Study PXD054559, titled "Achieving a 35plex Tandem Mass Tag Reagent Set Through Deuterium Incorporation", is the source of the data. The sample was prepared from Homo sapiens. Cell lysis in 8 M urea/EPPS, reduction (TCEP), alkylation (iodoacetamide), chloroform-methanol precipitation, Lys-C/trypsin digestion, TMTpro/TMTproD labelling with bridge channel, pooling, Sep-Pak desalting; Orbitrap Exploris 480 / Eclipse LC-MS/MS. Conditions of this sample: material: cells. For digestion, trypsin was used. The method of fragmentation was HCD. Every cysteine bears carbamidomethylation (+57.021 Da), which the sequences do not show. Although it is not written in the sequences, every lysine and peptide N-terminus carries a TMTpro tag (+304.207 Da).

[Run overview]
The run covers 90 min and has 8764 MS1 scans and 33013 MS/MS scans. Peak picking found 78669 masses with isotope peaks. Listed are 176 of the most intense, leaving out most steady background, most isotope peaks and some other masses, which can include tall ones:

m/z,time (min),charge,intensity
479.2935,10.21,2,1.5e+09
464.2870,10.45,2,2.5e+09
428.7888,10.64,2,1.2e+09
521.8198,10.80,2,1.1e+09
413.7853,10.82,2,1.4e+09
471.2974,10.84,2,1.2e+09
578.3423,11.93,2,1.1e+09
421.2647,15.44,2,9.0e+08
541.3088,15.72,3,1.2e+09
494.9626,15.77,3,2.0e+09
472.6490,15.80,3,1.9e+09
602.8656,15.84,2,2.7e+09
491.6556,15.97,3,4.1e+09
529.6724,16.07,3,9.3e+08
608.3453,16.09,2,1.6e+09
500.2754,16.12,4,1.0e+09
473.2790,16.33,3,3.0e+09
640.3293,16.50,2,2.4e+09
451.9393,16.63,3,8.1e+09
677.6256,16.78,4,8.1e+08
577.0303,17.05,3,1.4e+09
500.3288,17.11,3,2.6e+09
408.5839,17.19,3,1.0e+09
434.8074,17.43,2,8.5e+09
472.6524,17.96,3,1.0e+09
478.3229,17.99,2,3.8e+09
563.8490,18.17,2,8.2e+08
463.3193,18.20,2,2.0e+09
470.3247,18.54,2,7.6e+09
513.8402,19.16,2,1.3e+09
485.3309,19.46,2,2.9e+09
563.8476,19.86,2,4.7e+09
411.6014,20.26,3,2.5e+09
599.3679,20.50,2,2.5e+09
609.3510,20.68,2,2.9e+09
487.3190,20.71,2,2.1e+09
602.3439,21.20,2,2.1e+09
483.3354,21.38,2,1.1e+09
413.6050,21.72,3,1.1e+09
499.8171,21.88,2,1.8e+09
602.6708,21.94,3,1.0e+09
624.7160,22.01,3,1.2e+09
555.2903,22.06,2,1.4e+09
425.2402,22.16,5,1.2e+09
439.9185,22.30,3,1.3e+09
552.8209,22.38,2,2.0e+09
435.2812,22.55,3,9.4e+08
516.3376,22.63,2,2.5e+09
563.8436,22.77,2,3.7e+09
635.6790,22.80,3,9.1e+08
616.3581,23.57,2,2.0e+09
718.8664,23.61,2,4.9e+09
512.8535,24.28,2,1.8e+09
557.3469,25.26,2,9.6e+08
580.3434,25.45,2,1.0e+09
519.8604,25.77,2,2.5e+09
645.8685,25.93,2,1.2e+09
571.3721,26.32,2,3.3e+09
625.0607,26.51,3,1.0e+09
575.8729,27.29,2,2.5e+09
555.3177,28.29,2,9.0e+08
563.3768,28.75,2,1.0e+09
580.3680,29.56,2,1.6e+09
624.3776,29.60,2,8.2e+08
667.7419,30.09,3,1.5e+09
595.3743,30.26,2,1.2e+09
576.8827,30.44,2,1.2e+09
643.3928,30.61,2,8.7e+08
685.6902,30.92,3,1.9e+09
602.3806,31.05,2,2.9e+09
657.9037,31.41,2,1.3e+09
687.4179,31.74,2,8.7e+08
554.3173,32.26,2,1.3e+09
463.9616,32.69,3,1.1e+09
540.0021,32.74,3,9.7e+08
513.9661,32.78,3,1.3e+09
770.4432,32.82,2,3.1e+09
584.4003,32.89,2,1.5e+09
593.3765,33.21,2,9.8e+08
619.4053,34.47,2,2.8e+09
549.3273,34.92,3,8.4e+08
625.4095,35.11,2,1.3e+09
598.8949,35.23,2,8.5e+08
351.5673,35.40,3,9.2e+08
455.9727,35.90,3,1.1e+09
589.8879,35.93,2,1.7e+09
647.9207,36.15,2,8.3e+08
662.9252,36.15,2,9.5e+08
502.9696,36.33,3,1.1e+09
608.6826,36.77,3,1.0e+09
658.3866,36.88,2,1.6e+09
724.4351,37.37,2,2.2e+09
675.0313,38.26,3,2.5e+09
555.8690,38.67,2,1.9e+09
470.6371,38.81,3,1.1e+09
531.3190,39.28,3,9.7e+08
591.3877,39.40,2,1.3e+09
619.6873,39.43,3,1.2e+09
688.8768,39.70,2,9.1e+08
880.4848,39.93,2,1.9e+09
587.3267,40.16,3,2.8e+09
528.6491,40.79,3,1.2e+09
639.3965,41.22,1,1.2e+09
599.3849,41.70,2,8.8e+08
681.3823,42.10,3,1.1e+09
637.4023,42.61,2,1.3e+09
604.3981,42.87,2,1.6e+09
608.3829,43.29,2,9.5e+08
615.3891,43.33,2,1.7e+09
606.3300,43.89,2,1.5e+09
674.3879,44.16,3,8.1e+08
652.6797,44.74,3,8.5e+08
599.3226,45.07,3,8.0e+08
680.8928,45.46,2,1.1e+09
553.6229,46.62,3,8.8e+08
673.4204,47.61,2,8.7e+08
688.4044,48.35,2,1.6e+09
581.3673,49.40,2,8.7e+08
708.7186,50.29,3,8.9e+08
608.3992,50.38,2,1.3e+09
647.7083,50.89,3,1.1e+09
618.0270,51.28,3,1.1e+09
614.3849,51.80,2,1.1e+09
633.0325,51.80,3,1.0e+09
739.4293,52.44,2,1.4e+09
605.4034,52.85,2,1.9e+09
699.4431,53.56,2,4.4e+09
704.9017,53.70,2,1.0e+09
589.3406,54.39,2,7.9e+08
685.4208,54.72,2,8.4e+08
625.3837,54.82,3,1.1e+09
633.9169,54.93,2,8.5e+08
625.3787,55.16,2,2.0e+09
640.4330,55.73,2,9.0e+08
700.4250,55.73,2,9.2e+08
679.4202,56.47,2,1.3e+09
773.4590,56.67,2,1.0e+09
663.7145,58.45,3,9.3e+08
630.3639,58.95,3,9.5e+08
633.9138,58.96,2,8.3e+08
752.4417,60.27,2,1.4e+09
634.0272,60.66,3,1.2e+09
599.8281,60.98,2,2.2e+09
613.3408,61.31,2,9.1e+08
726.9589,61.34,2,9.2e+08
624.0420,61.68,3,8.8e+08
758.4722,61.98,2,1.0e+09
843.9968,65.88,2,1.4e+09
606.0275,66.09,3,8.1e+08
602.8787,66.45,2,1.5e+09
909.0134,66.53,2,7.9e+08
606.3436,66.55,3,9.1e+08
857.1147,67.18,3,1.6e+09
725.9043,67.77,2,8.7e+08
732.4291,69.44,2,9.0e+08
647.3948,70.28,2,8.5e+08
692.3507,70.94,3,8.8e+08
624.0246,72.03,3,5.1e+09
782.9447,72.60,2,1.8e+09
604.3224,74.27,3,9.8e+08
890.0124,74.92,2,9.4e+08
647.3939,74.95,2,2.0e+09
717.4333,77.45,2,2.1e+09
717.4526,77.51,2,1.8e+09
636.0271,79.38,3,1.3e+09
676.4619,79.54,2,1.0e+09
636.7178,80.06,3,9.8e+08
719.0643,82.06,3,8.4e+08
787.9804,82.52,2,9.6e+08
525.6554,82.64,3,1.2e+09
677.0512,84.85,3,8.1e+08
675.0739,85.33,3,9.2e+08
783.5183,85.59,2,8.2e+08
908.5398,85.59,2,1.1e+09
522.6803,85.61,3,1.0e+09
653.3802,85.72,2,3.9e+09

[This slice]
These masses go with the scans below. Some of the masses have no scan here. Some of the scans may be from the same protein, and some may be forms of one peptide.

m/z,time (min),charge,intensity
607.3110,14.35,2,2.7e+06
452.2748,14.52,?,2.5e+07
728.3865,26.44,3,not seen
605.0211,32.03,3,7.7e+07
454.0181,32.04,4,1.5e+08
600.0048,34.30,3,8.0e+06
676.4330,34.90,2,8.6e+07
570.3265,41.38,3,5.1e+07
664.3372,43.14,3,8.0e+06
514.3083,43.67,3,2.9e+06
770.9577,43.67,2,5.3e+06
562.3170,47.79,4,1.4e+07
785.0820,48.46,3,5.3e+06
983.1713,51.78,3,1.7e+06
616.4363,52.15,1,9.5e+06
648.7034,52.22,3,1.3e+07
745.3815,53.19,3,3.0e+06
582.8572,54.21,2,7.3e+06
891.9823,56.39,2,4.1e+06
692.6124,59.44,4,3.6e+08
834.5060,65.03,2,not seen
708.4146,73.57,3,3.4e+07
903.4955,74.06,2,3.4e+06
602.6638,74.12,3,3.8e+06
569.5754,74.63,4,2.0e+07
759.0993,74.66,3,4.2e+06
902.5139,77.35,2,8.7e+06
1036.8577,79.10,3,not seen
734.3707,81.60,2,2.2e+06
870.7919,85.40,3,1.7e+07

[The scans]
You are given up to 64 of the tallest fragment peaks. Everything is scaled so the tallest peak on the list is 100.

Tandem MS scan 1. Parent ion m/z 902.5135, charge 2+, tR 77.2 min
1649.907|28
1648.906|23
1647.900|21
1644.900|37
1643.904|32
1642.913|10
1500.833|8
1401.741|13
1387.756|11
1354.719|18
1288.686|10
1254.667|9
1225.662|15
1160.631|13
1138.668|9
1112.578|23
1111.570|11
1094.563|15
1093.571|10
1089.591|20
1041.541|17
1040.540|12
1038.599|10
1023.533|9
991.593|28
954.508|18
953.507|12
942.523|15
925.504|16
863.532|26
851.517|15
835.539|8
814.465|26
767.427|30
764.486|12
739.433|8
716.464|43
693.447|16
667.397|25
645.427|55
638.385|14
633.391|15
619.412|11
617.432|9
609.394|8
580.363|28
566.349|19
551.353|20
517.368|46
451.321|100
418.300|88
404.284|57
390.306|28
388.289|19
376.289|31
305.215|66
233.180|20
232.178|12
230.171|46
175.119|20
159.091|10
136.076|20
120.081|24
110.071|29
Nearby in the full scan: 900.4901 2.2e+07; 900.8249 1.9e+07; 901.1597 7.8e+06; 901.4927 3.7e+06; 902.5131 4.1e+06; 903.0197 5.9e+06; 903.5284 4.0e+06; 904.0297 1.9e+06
Interpreted peaks: 451.32 y1 +K, 580.36 y2 +E, 693.45 y3 +I, 764.49 y4 +A, 851.52 y5 +S, 404.28 b1 +V, 551.35 b2 +F, 638.39 b3 +S, 767.43 b4 +E, 953.51 b5 +W, 1040.54 b6 +S, 1111.57 b7 +A, 1093.57 b7-H2O, 376.29 a1, 739.43 a4, 120.08 immonium F, 159.09 immonium W, 305.22 whole tag
Best hit: VFSEWSAIEK
Probability correct: 99%

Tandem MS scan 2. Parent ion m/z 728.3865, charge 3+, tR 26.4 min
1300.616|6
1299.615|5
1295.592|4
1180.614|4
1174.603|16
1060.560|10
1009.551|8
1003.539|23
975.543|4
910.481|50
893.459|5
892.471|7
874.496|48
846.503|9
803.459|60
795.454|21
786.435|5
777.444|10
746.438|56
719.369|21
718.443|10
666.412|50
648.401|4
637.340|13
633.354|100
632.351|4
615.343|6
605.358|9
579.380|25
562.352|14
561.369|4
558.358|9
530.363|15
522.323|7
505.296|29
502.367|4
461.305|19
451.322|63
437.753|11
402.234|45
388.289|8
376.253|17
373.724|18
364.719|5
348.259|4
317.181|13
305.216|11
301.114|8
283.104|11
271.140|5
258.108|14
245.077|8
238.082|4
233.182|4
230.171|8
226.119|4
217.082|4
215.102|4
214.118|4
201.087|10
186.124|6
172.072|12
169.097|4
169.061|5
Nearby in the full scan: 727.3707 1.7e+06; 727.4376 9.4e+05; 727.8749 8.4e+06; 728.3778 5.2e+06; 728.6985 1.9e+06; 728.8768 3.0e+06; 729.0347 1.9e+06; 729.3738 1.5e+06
Interpreted peaks: 451.32 y1 +K, 579.38 y2 +Q, 666.41 y3 +S, 795.45 y4 +E, 910.48 y5 +D, 1009.55 y6 +V, 1180.61 y8 +GN, 719.37 y11^2 +GAE, 376.25 b1 +A, 505.30 b2 +E, 633.35 b3 +Q, 746.44 b4 +L, 803.46 b5 +G, 874.50 b6 +A, 1003.54 b7 +E, 1060.56 b8 +G, 1174.60 b9 +N, 561.37 y2-H2O, 562.35 y2-NH3, 648.40 y3-H2O, 777.44 y4-H2O, 892.47 y5-H2O, 893.46 y5-NH3, 615.34 b3-H2O, 786.44 b5-NH3, 348.26 a1, 605.36 a3, 718.44 a4, 846.50 a6, 975.54 a7, 172.07 internal GN, 186.12 internal NV-CO, 201.09 internal AE, 214.12 internal NV, 215.10 internal VD, 217.08 internal ES, 245.08 internal DE, 258.11 internal EQ, 271.14 internal GNV, 283.10 internal EGN-H2O, 301.11 internal EGN, 305.22 whole tag
Best hit: AEQLGAEGNVDESQK
Probability correct: 99%

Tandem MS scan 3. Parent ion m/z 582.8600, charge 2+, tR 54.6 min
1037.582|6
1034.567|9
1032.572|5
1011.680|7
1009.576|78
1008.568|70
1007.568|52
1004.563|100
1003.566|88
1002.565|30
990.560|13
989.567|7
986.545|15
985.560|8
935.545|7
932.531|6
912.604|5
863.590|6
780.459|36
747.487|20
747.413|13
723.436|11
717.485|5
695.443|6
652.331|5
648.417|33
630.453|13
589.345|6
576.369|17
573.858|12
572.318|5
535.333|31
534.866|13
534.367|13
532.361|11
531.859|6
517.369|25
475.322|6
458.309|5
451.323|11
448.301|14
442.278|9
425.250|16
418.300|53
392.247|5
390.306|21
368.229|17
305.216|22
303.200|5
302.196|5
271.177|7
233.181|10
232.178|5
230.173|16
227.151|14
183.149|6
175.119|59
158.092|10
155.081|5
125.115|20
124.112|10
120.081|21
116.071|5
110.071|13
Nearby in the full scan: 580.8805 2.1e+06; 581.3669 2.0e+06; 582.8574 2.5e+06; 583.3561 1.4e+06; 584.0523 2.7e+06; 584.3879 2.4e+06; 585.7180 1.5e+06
Interpreted peaks: 175.12 y1 +R, 442.28 y4 +GPL, 589.35 y5 +F, 747.41 y7 +GT, 418.30 b1 +L, 475.32 b2 +G, 576.37 b3 +T, 723.44 b4 +F, 780.46 b5 +G, 158.09 y1-NH3, 271.18 y2-NH3, 368.23 y3-NH3, 425.25 y4-NH3, 572.32 y5-NH3, 390.31 a1, 695.44 a4, 573.86 prec-H2O^2, 120.08 immonium F, 305.22 whole tag
Best hit: LGTFGPLR
Probability correct: 99%

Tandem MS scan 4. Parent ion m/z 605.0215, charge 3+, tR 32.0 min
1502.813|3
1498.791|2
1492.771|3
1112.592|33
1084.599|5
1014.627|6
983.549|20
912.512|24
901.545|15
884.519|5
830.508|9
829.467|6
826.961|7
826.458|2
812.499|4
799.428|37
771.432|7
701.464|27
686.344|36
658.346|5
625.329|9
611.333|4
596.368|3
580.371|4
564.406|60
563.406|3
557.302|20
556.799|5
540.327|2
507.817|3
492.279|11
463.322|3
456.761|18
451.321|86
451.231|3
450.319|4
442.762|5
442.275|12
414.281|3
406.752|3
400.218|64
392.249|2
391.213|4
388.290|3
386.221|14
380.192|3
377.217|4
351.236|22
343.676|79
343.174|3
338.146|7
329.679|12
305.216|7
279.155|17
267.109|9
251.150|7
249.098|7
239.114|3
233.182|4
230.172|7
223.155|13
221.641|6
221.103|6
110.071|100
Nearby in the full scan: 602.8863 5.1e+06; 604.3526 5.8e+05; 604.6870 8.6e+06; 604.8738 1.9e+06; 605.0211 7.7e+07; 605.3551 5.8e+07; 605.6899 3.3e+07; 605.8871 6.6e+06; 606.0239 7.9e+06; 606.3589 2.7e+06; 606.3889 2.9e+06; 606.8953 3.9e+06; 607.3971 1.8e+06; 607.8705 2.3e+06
Interpreted peaks: 451.32 y1 +K, 564.41 y2 +I, 701.46 y3 +H, 351.24 y3^2, 830.51 y4 +E, 901.55 y5 +A, 1014.63 y6 +L, 507.82 y6^2, 442.28 b1 +H, 221.64 b1^2, 557.30 b2 +D, 279.16 b2^2, 686.34 b3 +E, 343.68 b3^2, 799.43 b4 +L, 400.22 b4^2, 912.51 b5 +L, 456.76 b5^2, 983.55 b6 +A, 492.28 b6^2, 1112.59 b7 +E, 556.80 b7^2, 625.33 b8^2 +H, 812.50 y4-H2O, 406.75 y4-H2O^2, 884.52 y5-NH3, 442.76 y5-NH3^2, 391.21 b4-H2O^2, 414.28 a1, 658.35 a3, 771.43 a4, 1084.60 a7, 223.16 internal HI-CO, 239.11 internal EH-CO, 249.10 internal EH-H2O, 251.15 internal HI, 267.11 internal EH, 338.15 internal AEH, 380.19 internal EHI, 451.23 internal LAEH, 110.07 immonium H, 305.22 whole tag
Best hit: HDELLAEHIK
Probability correct: 99%

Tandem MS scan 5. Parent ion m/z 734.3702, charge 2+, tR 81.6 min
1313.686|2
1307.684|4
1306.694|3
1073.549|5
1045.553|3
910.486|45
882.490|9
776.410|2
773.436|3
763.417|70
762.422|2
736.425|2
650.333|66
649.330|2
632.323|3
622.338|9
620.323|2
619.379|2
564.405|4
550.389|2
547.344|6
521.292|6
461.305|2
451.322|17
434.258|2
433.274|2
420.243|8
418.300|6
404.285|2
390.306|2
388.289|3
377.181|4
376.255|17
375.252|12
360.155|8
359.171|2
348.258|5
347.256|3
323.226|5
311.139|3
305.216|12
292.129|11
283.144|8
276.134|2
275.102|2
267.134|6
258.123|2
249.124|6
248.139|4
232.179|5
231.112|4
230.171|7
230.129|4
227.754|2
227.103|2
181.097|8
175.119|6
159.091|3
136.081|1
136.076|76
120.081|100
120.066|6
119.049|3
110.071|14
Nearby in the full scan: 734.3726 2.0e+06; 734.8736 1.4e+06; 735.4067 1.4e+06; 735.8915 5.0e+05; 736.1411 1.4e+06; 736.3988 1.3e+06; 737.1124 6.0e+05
Interpreted peaks: 120.07 y1 +T, 267.13 y2 +F, 420.24 b1 +D, 521.29 b2 +T, 650.33 b3 +E, 763.42 b4 +I, 910.49 b5 +F, 1073.55 b6 +Y, 249.12 y2-H2O, 377.18 y3-H2O, 632.32 b3-H2O, 622.34 a3, 882.49 a5, 1045.55 a6, 248.14 internal QF-CO, 276.13 internal QF, 283.14 internal FY-CO, 292.13 internal YQ, 311.14 internal FY, 120.08 immonium F, 136.08 immonium Y, 305.22 whole tag
Best hit: DTEIFYQFT
Probability correct: 99%

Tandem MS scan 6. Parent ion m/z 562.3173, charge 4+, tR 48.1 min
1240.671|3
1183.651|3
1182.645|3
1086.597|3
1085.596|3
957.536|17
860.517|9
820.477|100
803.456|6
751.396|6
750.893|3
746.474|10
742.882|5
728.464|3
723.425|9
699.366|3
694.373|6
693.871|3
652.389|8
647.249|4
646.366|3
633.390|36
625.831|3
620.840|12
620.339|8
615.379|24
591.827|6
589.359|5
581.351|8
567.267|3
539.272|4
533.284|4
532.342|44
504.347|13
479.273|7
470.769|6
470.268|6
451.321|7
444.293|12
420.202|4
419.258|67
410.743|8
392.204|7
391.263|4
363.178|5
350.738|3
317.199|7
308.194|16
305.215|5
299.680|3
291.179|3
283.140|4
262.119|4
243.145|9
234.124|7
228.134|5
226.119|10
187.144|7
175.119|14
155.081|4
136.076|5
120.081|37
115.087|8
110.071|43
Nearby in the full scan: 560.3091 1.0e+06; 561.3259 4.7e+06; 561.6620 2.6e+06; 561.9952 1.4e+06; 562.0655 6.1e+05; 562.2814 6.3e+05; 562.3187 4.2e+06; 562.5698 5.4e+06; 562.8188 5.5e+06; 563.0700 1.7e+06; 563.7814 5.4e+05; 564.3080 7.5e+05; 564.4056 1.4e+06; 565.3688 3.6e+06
Interpreted peaks: 175.12 y1 +R, 444.29 y4 +GVL, 581.35 y5 +H, 291.18 y5^2, 652.39 y6 +A, 723.43 y7 +A, 820.48 y8 +P, 410.74 y8^2, 957.54 y9 +H, 479.27 y9^2, 1085.60 y10 +Q, 1182.65 y11 +P, 591.83 y11^2, 620.34 y12^2 +G, 693.87 y13^2 +F, 750.89 y14^2 +N, 419.26 b1 +N, 532.34 b2 +I, 633.39 b3 +T, 746.47 b4 +L, 860.52 b5 +N, 803.46 y8-NH3, 615.38 b3-H2O, 728.46 b4-H2O, 391.26 a1, 504.35 a2, 155.08 internal GP, 226.12 internal PQ, 228.13 internal LN, 234.12 internal NF-CO, 262.12 internal NF, 283.14 internal GPQ, 363.18 internal PQH, 420.20 internal GPQH, 533.28 internal PAAHGV, 110.07 immonium H, 120.08 immonium F, 305.22 whole tag, 620.84 y12^2 M+1, 1086.60 y10 M+1, 1183.65 y11 M+1
Best hit: NITLNFGPQHPAAHGVLR
Probability correct: 99%

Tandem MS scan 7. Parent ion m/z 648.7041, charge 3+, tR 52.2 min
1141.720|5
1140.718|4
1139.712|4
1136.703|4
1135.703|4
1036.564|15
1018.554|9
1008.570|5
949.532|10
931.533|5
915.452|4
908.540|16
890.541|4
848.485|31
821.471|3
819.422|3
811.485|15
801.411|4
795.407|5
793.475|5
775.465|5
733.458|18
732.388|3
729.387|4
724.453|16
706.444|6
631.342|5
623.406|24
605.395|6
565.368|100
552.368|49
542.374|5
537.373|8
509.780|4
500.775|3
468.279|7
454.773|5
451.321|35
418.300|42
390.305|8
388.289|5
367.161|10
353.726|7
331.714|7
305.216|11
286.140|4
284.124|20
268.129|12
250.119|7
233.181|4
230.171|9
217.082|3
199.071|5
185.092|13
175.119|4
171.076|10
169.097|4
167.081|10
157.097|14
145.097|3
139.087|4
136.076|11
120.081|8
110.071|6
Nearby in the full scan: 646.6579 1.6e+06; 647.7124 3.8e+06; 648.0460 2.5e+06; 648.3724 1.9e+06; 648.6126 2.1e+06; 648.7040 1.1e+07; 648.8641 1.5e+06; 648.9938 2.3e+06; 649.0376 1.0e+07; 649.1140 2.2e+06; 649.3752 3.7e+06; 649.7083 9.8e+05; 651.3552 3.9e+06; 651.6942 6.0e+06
Interpreted peaks: 451.32 y1 +K, 552.37 y2 +T, 623.41 y3 +A, 724.45 y4 +T, 811.49 y5 +S, 908.54 y6 +P, 454.77 y6^2, 418.30 b1 +L, 565.37 b2 +F, 733.46 b4 +PA, 848.49 b5 +D, 949.53 b6 +T, 1036.56 b7 +S, 605.40 y3-H2O, 706.44 y4-H2O, 353.73 y4-H2O^2, 793.48 y5-H2O, 1018.55 b7-H2O, 390.31 a1, 537.37 a2, 1008.57 a7, 157.10 internal SP-CO, 167.08 internal SP-H2O, 169.10 internal PA, 185.09 internal SP, 199.07 internal DT-H2O, 217.08 internal DT, 268.13 internal TSP-H2O, 284.12 internal PAD, 286.14 internal TSP, 120.08 immonium F, 305.22 whole tag
Best hit: LFPADTSPSTATK
Probability correct: 99%

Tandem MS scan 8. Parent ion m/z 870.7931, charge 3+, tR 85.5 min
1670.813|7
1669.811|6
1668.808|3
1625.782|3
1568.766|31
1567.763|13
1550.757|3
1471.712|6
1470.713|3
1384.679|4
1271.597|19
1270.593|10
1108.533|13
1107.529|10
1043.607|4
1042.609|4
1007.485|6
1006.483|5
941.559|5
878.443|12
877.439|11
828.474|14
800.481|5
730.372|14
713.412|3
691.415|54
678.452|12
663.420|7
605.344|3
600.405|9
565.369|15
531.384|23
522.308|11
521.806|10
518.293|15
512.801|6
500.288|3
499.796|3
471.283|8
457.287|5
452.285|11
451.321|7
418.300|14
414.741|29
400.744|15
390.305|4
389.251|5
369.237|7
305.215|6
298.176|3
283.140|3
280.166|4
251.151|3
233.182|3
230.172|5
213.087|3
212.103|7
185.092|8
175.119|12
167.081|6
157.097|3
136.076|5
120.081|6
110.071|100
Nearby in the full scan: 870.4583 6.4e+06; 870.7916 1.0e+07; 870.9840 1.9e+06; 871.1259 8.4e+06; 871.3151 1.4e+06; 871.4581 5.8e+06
Interpreted peaks: 175.12 y1 +R, 389.25 y3 +TL, 518.29 y4 +E, 730.37 y6 +PD, 877.44 y7 +F, 1006.48 y8 +E, 1107.53 y9 +T, 1270.59 y10 +Y, 1470.71 y12 +SI, 1567.76 y13 +P, 1668.81 y14 +T, 418.30 b1 +L, 531.38 b2 +L, 691.42 b3 +C, 828.47 b4 +H, 414.74 b4^2, 941.56 b5 +L, 471.28 b5^2, 1042.61 b6 +T, 521.81 b6^2, 500.29 y4-H2O, 1550.76 y13-NH3, 512.80 b6-H2O^2, 390.31 a1, 663.42 a3, 800.48 a4, 157.10 internal PS-CO, 167.08 internal PS-H2O, 185.09 internal PS, 213.09 internal PD, 251.15 internal HL, 280.17 internal PSI-H2O, 298.18 internal PSI, 110.07 immonium H, 120.08 immonium F, 136.08 immonium Y, 305.22 whole tag, 522.31 b6^2 M+1, 878.44 y7 M+1, 1007.49 y8 M+1, 1043.61 b6 M+1, 1108.53 y9 M+1, 1271.60 y10 M+1, 1471.71 y12 M+1, 1568.77 y13 M+1, 1669.81 y14 M+1, 1670.81 y14 M+2
Best hit: LLCHLTPSIYTEFPDETLR selected as M+1
Probability correct: 99%

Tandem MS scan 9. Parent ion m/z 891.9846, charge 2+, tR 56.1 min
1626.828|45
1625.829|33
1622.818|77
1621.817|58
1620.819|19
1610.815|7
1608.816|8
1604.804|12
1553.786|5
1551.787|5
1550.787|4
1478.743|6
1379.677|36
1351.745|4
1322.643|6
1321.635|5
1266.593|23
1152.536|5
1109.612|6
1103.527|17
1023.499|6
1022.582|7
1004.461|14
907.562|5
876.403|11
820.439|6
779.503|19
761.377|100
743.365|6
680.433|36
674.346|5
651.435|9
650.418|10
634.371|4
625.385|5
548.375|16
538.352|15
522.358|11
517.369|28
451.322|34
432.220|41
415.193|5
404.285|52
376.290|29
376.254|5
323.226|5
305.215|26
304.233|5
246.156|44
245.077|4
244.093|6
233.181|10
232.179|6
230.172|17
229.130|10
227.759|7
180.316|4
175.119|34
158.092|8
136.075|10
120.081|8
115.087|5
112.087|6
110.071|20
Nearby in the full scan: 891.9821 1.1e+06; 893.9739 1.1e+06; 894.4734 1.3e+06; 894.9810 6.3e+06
Interpreted peaks: 175.12 y1 +R, 246.16 y2 +A, 432.22 y4 +GE, 674.35 y6 +LE, 761.38 y7 +S, 876.40 y8 +D, 1004.46 y9 +Q, 1103.53 y10 +V, 1266.59 y11 +Y, 1379.68 y12 +L, 404.29 b1 +V, 517.37 b2 +L, 680.43 b3 +Y, 779.50 b4 +V, 907.56 b5 +Q, 1022.58 b6 +D, 1109.61 b7 +S, 1351.75 b9 +LE, 158.09 y1-NH3, 229.13 y2-NH3, 415.19 y4-NH3, 743.37 y7-H2O, 376.29 a1, 244.09 internal QD, 112.09 immonium R-NH3, 136.08 immonium Y, 305.22 whole tag
Best hit: VLYVQDSLEGEAR
Probability correct: 99%

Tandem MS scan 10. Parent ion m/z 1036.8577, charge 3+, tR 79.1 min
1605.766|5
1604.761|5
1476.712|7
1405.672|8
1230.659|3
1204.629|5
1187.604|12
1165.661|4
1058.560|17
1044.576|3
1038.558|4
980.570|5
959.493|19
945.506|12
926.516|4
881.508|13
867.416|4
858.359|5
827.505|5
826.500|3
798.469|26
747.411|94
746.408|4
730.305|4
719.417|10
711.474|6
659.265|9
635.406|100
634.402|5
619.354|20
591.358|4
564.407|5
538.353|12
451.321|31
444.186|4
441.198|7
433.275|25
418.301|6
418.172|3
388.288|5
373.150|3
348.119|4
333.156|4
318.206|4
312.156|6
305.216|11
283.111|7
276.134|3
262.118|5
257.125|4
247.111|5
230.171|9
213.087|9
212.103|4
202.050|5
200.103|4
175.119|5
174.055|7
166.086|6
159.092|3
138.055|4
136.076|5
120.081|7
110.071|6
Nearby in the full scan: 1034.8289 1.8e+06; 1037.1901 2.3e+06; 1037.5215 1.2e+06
Interpreted peaks: 451.32 y1 +K, 538.35 y2 +S, 635.41 y3 +P, 318.21 y3^2, 798.47 y4 +Y, 945.51 y5 +M(ox), 1044.58 y6 +V, 433.28 b1 +Q, 619.35 b2 +W, 747.41 b3 +Q, 959.49 b5 +PD, 1058.56 b6 +V, 1187.60 b7 +E, 1405.67 b8 +W(diox), 1476.71 b9 +A, 1604.76 b10 +Q, 881.51 y5-CH4SO, 980.57 y6-CH4SO, 1165.66 y9-CH4SO, 591.36 a2, 719.42 a3, 200.10 internal AQ, 213.09 internal PD, 247.11 internal VM(ox), 257.13 internal QQ, 262.12 internal FGG, 276.13 internal QF, 312.16 internal PDV, 333.16 internal QFG, 348.12 internal EW(diox), 418.17 internal W(diox)AQ, 441.20 internal PDVE, 659.27 internal PDVEW(diox), 730.31 internal PDVEW(diox)A, 120.08 immonium F, 136.08 immonium Y, 159.09 immonium W, 305.22 whole tag, 1605.77 b10 M+1
Best hit: QWQPDVEW(diox)AQQFGGAVM(ox)YPSK
Probability correct: 90%

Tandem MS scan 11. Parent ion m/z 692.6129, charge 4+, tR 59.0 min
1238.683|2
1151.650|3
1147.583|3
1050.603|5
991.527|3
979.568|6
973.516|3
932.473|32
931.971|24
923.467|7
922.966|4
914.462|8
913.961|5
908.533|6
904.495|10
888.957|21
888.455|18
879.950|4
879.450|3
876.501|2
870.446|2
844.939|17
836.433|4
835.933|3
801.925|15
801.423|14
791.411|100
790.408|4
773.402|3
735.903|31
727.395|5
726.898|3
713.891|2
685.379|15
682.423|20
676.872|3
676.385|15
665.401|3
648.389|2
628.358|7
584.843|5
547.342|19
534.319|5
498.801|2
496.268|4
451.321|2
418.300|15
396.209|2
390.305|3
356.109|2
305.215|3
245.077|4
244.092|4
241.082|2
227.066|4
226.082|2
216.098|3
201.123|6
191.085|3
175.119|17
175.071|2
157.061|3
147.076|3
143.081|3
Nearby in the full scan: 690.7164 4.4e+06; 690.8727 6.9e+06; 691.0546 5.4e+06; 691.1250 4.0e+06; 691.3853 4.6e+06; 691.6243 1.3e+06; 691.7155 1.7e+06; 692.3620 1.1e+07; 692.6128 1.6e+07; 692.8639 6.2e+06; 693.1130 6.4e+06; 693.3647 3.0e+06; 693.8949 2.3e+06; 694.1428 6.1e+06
Interpreted peaks: 175.12 y1 +R, 682.42 y6, 498.80 y9^2 +ASR, 534.32 y10^2 +A, 584.84 y11^2 +T, 628.36 y12^2 +S, 685.38 y13^2 +N, 735.90 y14^2 +T, 801.42 y15^2 +M, 844.94 y16^2 +S, 888.46 y17^2 +S, 931.97 y18^2 +S, 418.30 b1 +L, 547.34 b2 +E, 676.39 b3 +E, 791.41 b4 +D, 904.50 b5 +I, 991.53 b6 +S, 665.40 y6-NH3, 908.53 y8-NH3, 979.57 y9-NH3, 1050.60 y10-NH3, 1151.65 y11-NH3, 1238.68 y12-NH3, 676.87 y13-NH3^2, 726.90 y14-H2O^2, 727.40 y14-NH3^2, 835.93 y16-H2O^2, 836.43 y16-NH3^2, 879.45 y17-H2O^2, 879.95 y17-NH3^2, 922.97 y18-H2O^2, 923.47 y18-NH3^2, 773.40 b4-H2O, 973.52 b6-H2O, 1147.58 b8-H2O, 390.31 a1, 648.39 a3, 876.50 a5, 143.08 internal AA, 147.08 internal SS-CO, 157.06 internal SS-H2O, 175.07 internal SS, 201.12 internal IS, 216.10 internal TN, 227.07 internal ED-H2O, 245.08 internal ED, 305.22 whole tag, 801.93 y15^2 M+1, 888.96 y17^2 M+1, 932.47 y18^2 M+1
Best hit: LEEDISSSMTNSTAASRPPVTLR selected as M+1
Probability correct: 99%

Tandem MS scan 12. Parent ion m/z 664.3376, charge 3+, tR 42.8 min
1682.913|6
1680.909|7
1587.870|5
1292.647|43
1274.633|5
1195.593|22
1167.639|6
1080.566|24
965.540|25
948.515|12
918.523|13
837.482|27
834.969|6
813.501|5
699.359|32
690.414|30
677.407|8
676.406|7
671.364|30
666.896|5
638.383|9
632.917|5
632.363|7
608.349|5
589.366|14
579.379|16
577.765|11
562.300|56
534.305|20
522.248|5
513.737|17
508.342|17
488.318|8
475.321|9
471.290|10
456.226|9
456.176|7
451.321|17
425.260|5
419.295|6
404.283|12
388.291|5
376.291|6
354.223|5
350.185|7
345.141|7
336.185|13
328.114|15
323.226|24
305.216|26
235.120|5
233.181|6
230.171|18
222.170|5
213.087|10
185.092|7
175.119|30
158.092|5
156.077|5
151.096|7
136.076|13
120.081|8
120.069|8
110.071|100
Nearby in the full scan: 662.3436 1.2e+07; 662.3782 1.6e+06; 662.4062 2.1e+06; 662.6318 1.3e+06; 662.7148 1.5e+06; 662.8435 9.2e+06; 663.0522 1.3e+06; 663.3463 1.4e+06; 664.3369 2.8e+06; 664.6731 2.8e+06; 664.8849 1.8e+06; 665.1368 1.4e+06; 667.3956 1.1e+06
Interpreted peaks: 175.12 y1 +R, 488.32 y4 +SIL, 589.37 y5 +T, 690.41 y6 +T, 837.48 y7 +F, 965.54 y8 +Q, 1080.57 y9 +D, 1195.59 y10 +D, 1292.65 y11 +P, 562.30 b2 +PC, 699.36 b3 +H, 350.19 b3^2, 456.23 b5^2 +PD, 513.74 b6^2 +D, 577.77 b7^2 +Q, 158.09 y1-NH3, 471.29 y4-NH3, 948.52 y8-NH3, 1274.63 y11-H2O, 534.31 a2, 671.36 a3, 185.09 internal PD-CO, 213.09 internal PD, 235.12 internal HP, 328.11 internal PDD, 456.18 internal PDDQ, 110.07 immonium H, 120.08 immonium F, 305.22 whole tag
Best hit: PCHPDDQFTTSILR
Probability correct: 99%

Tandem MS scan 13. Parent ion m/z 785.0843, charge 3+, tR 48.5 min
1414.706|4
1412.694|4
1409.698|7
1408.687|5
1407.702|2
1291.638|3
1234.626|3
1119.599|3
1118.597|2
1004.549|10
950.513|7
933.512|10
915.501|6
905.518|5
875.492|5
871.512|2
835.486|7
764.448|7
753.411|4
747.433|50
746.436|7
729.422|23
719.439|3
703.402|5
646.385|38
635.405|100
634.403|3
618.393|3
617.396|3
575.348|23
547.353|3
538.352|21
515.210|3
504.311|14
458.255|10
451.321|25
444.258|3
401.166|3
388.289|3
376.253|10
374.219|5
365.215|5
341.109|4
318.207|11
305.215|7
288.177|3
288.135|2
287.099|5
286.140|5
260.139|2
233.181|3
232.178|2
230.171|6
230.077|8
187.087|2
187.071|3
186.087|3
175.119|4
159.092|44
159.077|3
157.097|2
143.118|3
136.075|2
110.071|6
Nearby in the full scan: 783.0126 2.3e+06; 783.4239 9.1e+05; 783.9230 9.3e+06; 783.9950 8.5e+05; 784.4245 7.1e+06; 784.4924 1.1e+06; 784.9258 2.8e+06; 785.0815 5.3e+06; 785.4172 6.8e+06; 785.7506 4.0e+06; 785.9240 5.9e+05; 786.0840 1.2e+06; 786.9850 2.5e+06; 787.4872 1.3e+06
Interpreted peaks: 451.32 y1 +K, 538.35 y2 +S, 635.41 y3 +P, 318.21 y3^2, 764.45 y4 +E, 835.49 y5 +A, 950.51 y6 +D, 376.25 b1 +A, 504.31 b2 +Q, 575.35 b3 +A, 646.39 b4 +A, 747.43 b5 +T, 933.51 b6 +W, 1004.55 b7 +A, 1118.60 b8 +N, 617.40 y3-H2O, 746.44 y4-H2O, 729.42 b5-H2O, 915.50 b6-H2O, 547.35 a3, 618.39 a4, 719.44 a5, 905.52 a6, 159.08 internal DA-CO, 186.09 internal AN, 187.07 internal DA, 230.08 internal ND, 260.14 internal TW-CO, 286.14 internal DGL, 287.10 internal NDG, 288.14 internal TW, 401.17 internal DGLD, 159.09 immonium W, 305.22 whole tag, 1119.60 b8 M+1
Best hit: AQAATWANDGLDAEPSK
Probability correct: 99%

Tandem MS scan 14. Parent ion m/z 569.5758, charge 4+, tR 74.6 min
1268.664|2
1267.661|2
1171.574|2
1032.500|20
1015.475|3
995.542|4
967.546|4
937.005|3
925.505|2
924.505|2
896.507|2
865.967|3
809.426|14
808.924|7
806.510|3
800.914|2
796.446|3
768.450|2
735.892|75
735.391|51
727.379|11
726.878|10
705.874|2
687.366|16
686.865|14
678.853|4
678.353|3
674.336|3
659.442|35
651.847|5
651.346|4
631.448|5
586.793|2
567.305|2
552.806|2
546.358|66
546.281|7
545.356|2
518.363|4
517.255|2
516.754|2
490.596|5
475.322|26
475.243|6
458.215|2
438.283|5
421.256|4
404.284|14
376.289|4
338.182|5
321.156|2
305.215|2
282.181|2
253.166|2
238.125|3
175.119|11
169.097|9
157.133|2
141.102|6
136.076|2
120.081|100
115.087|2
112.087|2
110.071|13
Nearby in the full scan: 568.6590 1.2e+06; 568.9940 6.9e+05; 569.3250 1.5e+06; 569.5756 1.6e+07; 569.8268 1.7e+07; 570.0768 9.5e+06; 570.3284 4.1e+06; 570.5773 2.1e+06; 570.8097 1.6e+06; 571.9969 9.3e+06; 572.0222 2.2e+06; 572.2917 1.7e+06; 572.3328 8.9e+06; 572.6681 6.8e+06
Interpreted peaks: 175.12 y1 +R, 338.18 y2 +Y, 475.24 y3 +H, 238.13 y3^2, 546.28 y4 +A, 674.34 y5 +Q, 1032.50 y9, 516.75 y9^2, 651.35 y11^2 +LR, 686.87 y12^2 +A, 735.39 y13^2 +P, 490.60 y13^3, 808.92 y14^2 +F, 404.28 b1 +V, 475.32 b2 +A, 546.36 b3 +A, 659.44 b4 +L, 806.51 b5 +F, 321.16 y2-NH3, 458.22 y3-NH3, 1015.48 y9-NH3, 1171.57 y10-NH3, 678.35 y12-NH3^2, 726.88 y13-NH3^2, 376.29 a1, 518.36 a3, 631.45 a4, 141.10 internal PA-CO, 169.10 internal PA, 282.18 internal PAL, 438.28 internal PALR, 110.07 immonium H, 112.09 immonium R-NH3, 120.08 immonium F, 136.08 immonium Y, 305.22 whole tag, 517.26 y9^2 M+1, 651.85 y11^2 M+1, 678.85 y12-NH3^2 M+1, 687.37 y12^2 M+1, 727.38 y13-NH3^2 M+1, 735.89 y13^2 M+1
Best hit: VAALFPALRPGGFQAHYR
Probability correct: 99%

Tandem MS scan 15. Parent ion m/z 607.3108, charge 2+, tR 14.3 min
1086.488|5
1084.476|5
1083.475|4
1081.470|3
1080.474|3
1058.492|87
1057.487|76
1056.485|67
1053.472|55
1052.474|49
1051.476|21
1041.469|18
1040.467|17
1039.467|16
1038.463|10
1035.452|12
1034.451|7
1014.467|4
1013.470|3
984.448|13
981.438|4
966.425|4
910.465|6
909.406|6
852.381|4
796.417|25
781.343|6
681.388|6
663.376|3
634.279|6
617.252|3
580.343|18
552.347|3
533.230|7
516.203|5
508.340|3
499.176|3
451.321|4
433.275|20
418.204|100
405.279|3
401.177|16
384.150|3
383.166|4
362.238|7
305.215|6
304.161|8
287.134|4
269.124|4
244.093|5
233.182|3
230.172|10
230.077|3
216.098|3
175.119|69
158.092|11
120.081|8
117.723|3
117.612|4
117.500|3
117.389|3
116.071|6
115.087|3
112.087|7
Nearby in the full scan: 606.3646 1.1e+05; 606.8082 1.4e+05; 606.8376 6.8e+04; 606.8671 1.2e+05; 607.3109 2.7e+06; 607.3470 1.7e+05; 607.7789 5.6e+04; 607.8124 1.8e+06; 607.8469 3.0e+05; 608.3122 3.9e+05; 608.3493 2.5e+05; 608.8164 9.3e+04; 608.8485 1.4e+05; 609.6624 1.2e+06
Interpreted peaks: 175.12 y1 +R, 304.16 y2 +E, 418.20 y3 +N, 533.23 y4 +D, 634.28 y5 +T, 781.34 y6 +F, 852.38 y7 +A, 362.24 b1 +G, 433.28 b2 +A, 580.34 b3 +F, 681.39 b4 +T, 796.42 b5 +D, 910.47 b6 +N, 158.09 y1-NH3, 287.13 y2-NH3, 401.18 y3-NH3, 516.20 y4-NH3, 617.25 y5-NH3, 663.38 b4-H2O, 405.28 a2, 552.35 a3, 112.09 immonium R-NH3, 120.08 immonium F, 305.22 whole tag
Best hit: GAFTDNER
Probability correct: 99%

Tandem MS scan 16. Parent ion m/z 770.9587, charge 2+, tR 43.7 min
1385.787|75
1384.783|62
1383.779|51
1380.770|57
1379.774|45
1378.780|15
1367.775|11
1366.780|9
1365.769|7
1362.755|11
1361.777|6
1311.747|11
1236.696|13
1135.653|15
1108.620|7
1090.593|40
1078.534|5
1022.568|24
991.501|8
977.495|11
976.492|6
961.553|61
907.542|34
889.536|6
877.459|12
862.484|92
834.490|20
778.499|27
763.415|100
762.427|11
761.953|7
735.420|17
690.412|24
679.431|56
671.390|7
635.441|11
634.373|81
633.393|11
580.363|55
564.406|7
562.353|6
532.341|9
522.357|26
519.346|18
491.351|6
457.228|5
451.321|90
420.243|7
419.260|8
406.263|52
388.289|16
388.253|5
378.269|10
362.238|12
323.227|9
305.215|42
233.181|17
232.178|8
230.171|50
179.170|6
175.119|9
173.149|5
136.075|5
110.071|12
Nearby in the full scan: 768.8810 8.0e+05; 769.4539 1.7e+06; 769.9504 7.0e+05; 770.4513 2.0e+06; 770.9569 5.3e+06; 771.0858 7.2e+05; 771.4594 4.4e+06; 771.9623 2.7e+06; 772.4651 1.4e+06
Interpreted peaks: 451.32 y1 +K, 580.36 y2 +E, 679.43 y3 +V, 778.50 y4 +V, 907.54 y5 +E, 1022.57 y6 +D, 1135.65 y7 +I, 406.26 b1 +T, 519.35 b2 +I, 634.37 b3 +D, 763.42 b4 +E, 862.48 b5 +V, 961.55 b6 +V, 1090.59 b7 +E, 562.35 y2-H2O, 889.54 y5-H2O, 378.27 a1, 491.35 a2, 735.42 a4, 834.49 a5, 761.95 prec-H2O^2, 457.23 internal IDEV, 305.22 whole tag
Best hit: TIDEVVEK
Probability correct: 99%

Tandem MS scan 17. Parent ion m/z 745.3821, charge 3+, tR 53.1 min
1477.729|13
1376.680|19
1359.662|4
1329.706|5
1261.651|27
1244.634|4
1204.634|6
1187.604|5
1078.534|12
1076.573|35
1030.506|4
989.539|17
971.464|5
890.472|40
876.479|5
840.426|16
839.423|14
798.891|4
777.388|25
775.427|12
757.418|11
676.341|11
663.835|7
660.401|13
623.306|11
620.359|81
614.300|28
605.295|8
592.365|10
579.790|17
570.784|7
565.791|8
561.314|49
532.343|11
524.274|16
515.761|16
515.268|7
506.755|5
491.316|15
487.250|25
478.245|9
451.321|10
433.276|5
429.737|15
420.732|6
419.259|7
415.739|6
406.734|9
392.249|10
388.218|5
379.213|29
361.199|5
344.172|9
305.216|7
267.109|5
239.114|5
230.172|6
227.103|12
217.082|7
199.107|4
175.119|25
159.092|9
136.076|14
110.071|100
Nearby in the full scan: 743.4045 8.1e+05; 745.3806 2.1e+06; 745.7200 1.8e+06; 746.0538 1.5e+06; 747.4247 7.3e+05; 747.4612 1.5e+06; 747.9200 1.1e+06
Interpreted peaks: 175.12 y1 +R, 361.20 y2 +W, 561.31 y4 +SL, 676.34 y5 +D, 777.39 y6 +T, 890.47 y7 +L, 989.54 y8 +V, 1076.57 y9 +S, 1204.63 y10 +Q, 1261.65 y11 +G, 1376.68 y12 +D, 1477.73 y13 +T, 392.25 b1 +S, 491.32 b2 +V, 620.36 b3 +E, 757.42 b4 +H, 379.21 b4^2, 429.74 b5^2 +T, 487.25 b6^2 +D, 1030.51 b7 +G, 515.76 b7^2, 579.79 b8^2 +Q, 623.31 b9^2 +S, 344.17 y2-NH3, 1187.60 y10-NH3, 1244.63 y11-NH3, 1359.66 y12-NH3, 798.89 y14-H2O^2, 420.73 b5-H2O^2, 478.25 b6-H2O^2, 506.76 b7-H2O^2, 570.78 b8-H2O^2, 614.30 b9-H2O^2, 663.84 b10-H2O^2, 592.37 a3, 217.08 internal TD, 239.11 internal HT, 267.11 internal EH, 110.07 immonium H, 159.09 immonium W, 305.22 whole tag
Best hit: SVEHTDGQSVLTDSLWR
Probability correct: 99%

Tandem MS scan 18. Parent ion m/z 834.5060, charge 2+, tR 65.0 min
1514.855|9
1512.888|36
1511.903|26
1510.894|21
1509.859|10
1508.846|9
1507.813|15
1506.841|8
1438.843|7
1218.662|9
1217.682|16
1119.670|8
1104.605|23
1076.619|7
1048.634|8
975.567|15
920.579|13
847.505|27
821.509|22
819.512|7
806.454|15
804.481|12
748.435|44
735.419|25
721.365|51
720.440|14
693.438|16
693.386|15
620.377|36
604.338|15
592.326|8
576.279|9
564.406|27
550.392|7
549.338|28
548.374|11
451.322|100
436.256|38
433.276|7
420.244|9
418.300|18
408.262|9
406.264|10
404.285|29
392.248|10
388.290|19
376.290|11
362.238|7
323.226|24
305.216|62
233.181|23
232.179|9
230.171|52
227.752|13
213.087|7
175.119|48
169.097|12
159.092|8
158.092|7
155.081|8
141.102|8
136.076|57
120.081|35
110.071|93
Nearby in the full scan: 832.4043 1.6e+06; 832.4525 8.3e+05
Interpreted peaks: 451.32 y1 +K, 564.41 y2 +L, 821.51 y4 +QE, 920.58 y5 +V, 1048.63 y6 +Q, 1119.67 y7 +A, 436.26 b1 +M, 549.34 b2 +L, 620.38 b3 +A, 748.44 b4 +Q, 847.51 b5 +V, 975.57 b6 +Q, 1104.61 b7 +E, 1217.68 b8 +L, 804.48 y4-NH3, 408.26 a1, 720.44 a4, 819.51 a5, 1076.62 a7, 305.22 whole tag
Best hit: MLAQVQELK
Probability correct: 99%

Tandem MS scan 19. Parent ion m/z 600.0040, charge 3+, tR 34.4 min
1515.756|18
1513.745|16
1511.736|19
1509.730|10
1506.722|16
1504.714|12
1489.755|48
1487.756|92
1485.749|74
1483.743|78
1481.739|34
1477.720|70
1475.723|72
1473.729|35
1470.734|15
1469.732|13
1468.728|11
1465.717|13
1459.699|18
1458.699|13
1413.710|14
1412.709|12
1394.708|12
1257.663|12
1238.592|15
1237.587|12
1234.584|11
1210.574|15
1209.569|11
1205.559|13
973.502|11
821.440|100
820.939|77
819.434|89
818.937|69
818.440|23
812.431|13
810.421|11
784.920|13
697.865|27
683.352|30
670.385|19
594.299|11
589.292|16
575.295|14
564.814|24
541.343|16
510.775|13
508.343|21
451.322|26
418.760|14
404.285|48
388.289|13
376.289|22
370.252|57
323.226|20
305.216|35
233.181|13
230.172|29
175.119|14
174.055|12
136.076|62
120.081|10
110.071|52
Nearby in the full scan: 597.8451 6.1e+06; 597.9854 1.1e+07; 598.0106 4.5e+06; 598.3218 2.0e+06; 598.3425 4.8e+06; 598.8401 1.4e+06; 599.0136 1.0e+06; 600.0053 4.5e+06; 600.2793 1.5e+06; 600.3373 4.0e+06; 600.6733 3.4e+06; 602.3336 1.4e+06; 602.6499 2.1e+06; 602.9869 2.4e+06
Interpreted peaks: 451.32 y1 +K, 508.34 y2 +G, 564.81 y7^2, 1257.66 y8 +E, 697.87 y9^2 +H, 404.29 b1 +V, 541.34 b2 +H, 670.39 b3 +E, 589.29 b7^2, 376.29 a1, 110.07 immonium H, 305.22 whole tag
Best hit: VHELNEEIGK plus a sodium ion in place of a proton (+21.982 Da), site not determined
Probability correct: 60%

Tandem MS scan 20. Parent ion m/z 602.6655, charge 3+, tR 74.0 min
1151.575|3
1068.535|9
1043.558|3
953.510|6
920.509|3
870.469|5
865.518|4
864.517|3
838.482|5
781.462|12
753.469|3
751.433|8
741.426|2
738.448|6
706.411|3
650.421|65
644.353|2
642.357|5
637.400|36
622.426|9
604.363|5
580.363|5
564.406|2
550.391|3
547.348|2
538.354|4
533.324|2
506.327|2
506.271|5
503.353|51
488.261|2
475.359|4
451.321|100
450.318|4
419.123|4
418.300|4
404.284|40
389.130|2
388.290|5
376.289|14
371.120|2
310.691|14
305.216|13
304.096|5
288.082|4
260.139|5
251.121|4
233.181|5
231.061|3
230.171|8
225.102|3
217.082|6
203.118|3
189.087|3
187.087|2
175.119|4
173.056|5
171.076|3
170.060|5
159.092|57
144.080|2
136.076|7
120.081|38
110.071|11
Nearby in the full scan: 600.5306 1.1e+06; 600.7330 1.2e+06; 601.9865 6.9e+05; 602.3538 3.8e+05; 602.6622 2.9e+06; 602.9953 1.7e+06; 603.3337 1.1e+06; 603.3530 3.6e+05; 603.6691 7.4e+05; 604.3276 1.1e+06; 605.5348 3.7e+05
Interpreted peaks: 451.32 y1 +K, 637.40 y2 +W, 738.45 y3 +T, 404.28 b1 +V, 503.35 b2 +V, 650.42 b3 +F, 781.46 b4 +M, 838.48 b5 +G, 953.51 b6 +D, 1068.54 b7 +D, 310.69 y2-NH3^2, 1151.58 b8-H2O, 376.29 a1, 475.36 a2, 622.43 a3, 753.47 a4, 173.06 internal GD, 189.09 internal DT-CO, 217.08 internal DT, 231.06 internal DD, 288.08 internal GDD, 304.10 internal MGD, 389.13 internal GDDT, 419.12 internal MGDD, 120.08 immonium F, 159.09 immonium W, 305.22 whole tag
Best hit: VVFMGDDTWK
Probability correct: 99%

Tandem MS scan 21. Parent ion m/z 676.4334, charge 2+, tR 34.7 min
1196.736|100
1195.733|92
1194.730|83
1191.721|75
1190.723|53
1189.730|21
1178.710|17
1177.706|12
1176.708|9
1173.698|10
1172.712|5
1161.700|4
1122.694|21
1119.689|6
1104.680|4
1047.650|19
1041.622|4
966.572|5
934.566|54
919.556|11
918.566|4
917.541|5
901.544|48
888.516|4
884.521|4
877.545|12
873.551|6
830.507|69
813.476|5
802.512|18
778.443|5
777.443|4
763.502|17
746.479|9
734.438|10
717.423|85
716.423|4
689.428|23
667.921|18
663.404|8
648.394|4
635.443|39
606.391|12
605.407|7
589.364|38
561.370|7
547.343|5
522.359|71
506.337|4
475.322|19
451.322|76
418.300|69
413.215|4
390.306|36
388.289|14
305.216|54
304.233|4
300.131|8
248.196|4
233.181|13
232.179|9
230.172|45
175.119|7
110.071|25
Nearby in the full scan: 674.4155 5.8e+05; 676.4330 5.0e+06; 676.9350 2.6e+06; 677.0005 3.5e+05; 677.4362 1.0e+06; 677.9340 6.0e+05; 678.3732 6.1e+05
Interpreted peaks: 451.32 y1 +K, 522.36 y2 +A, 635.44 y3 +L, 763.50 y4 +Q, 877.55 y5 +N, 934.57 y6 +G, 418.30 b1 +L, 475.32 b2 +G, 589.36 b3 +N, 717.42 b4 +Q, 830.51 b5 +L, 901.54 b6 +A, 746.48 y4-NH3, 917.54 y6-NH3, 813.48 b5-NH3, 884.52 b6-NH3, 390.31 a1, 561.37 a3, 689.43 a4, 802.51 a5, 873.55 a6, 667.92 prec-NH3^2, 300.13 internal GNQ, 413.22 internal GNQL, 305.22 whole tag
Best hit: LGNQLAK
Probability correct: 99%

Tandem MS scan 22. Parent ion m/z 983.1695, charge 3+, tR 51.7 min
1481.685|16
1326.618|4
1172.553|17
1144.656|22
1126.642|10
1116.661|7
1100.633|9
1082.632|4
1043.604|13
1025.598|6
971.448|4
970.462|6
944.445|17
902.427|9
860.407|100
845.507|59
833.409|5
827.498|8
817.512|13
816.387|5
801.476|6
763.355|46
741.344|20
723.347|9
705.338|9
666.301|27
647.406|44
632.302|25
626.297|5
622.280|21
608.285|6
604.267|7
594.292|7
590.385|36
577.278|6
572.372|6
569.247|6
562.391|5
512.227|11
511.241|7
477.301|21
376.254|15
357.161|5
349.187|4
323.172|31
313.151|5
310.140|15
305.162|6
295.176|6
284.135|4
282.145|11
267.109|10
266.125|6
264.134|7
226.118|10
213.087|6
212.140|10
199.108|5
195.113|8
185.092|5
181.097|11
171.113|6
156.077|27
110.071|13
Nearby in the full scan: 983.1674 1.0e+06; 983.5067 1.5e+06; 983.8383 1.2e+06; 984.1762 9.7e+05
Interpreted peaks: 156.08 y1 +H, 284.14 y2 +Q, 512.23 y4 +PM, 569.25 y5 +G, 666.30 y6 +P, 763.36 y7 +P, 860.41 y8 +P, 1172.55 y11 +PSQ, 1481.69 y14 +PPD, 741.34 y14^2, 902.43 y17^2 +PPQ, 376.25 b1 +A, 477.30 b2 +T, 590.39 b3 +L, 647.41 b4 +G, 845.51 b6 +PT, 1043.60 b8 +PT, 1144.66 b9 +T, 266.13 y2-H2O, 267.11 y2-NH3, 971.45 y9-NH3, 944.45 y18-NH3^2, 572.37 b3-H2O, 827.50 b6-H2O, 1025.60 b8-H2O, 1126.64 b9-H2O, 562.39 a3, 817.51 a6, 1116.66 a9, 171.11 internal LG, 181.10 internal PT-H2O, 185.09 internal PS, 195.11 internal PP, 199.11 internal PT, 213.09 internal PD, 226.12 internal PQ, 310.14 internal PPD, 313.15 internal PSQ, 323.17 internal PPQ, 349.19 internal PPPG, 357.16 internal PMQ, 577.28 internal PPPGPM, 608.29 internal PPGPMQ, 622.28 internal PPDPSQ, 632.30 internal PPQPPD, 110.07 immonium H
Best hit: ATLGPTPTTPPQPPDPSQPPPGPMQH
Probability correct: 99%

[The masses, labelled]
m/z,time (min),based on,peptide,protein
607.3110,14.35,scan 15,GAFTDNER,PITRM1
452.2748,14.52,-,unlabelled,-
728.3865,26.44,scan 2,AEQLGAEGNVDESQK,LUC7L
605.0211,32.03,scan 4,HDELLAEHIK,INTS3
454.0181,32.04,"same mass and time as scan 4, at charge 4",HDELLAEHIK,INTS3
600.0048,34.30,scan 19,"VHELNEEIGK plus a sodium ion in place of a proton (+21.982 Da), site not determined (uncertain)","LUC7L (or a close relative), if the peptide is right"
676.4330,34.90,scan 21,LGNQLAK,PITRM1
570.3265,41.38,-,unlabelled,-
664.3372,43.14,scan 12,PCHPDDQFTTSILR,INTS3
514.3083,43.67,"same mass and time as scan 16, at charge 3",TIDEVVEK,PITRM1
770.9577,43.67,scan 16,TIDEVVEK,PITRM1
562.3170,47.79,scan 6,NITLNFGPQHPAAHGVLR,NDUFS2
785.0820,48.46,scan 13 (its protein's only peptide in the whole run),AQAATWANDGLDAEPSK,RBM19 (rests on one peptide)
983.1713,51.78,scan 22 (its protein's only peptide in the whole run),ATLGPTPTTPPQPPDPSQPPPGPMQH,PPP1R11 (rests on one peptide)
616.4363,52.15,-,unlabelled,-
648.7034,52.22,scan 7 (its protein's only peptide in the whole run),LFPADTSPSTATK,ZCCHC8 (rests on one peptide)
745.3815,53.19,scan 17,SVEHTDGQSVLTDSLWR,SNX4
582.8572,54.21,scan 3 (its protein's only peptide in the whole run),LGTFGPLR,RIPOR1 (rests on one peptide)
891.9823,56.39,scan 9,VLYVQDSLEGEAR,PREP
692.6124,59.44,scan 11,LEEDISSSMTNSTAASRPPVTLR selected as M+1,PCBP2
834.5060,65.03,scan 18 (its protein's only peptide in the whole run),MLAQVQELK,TRIM71 (rests on one peptide)
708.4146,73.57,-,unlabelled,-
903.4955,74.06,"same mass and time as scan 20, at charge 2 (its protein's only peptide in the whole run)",VVFMGDDTWK,PIGO (rests on one peptide)
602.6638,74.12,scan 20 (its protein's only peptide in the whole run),VVFMGDDTWK,PIGO (rests on one peptide)
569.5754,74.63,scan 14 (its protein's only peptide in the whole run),VAALFPALRPGGFQAHYR,SQSTM1 (rests on one peptide)
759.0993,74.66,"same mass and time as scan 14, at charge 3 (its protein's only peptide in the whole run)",VAALFPALRPGGFQAHYR,SQSTM1 (rests on one peptide)
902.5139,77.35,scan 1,VFSEWSAIEK,SNX4
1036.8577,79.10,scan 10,QWQPDVEW(diox)AQQFGGAVM(ox)YPSK,NDUFS2
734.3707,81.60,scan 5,DTEIFYQFT,PREP
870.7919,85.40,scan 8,LLCHLTPSIYTEFPDETLR selected as M+1,INTS3

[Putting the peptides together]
- Scans 1 and 17: 2 peptides of Sorting nexin-4 (SNX4, O95219). These scans cover residues 89-105 and 261-270 of its 450 residues.
- Scans 4, 8 and 12: 3 peptides of Integrator complex subunit 3 (INTS3, Q68E01). These scans cover residues 738-756, 865-878 and 884-893 of its 1043 residues.
- Scans 5 and 9: 2 peptides of Prolyl endopeptidase (PREP, P48147). These scans cover residues 99-111 and 391-399 of its 710 residues.
- Scans 6 and 10: 2 peptides of NADH dehydrogenase [ubiquinone] iron-sulfur protein 2, mitochondrial (NDUFS2, O75306). These scans cover residues 36-56 and 79-96 of its 463 residues.
- Scans 15, 16 and 21: 3 peptides of Presequence protease, mitochondrial (PITRM1, Q5JRX3). These scans cover residues 208-215, 411-418 and 467-473 of its 1037 residues.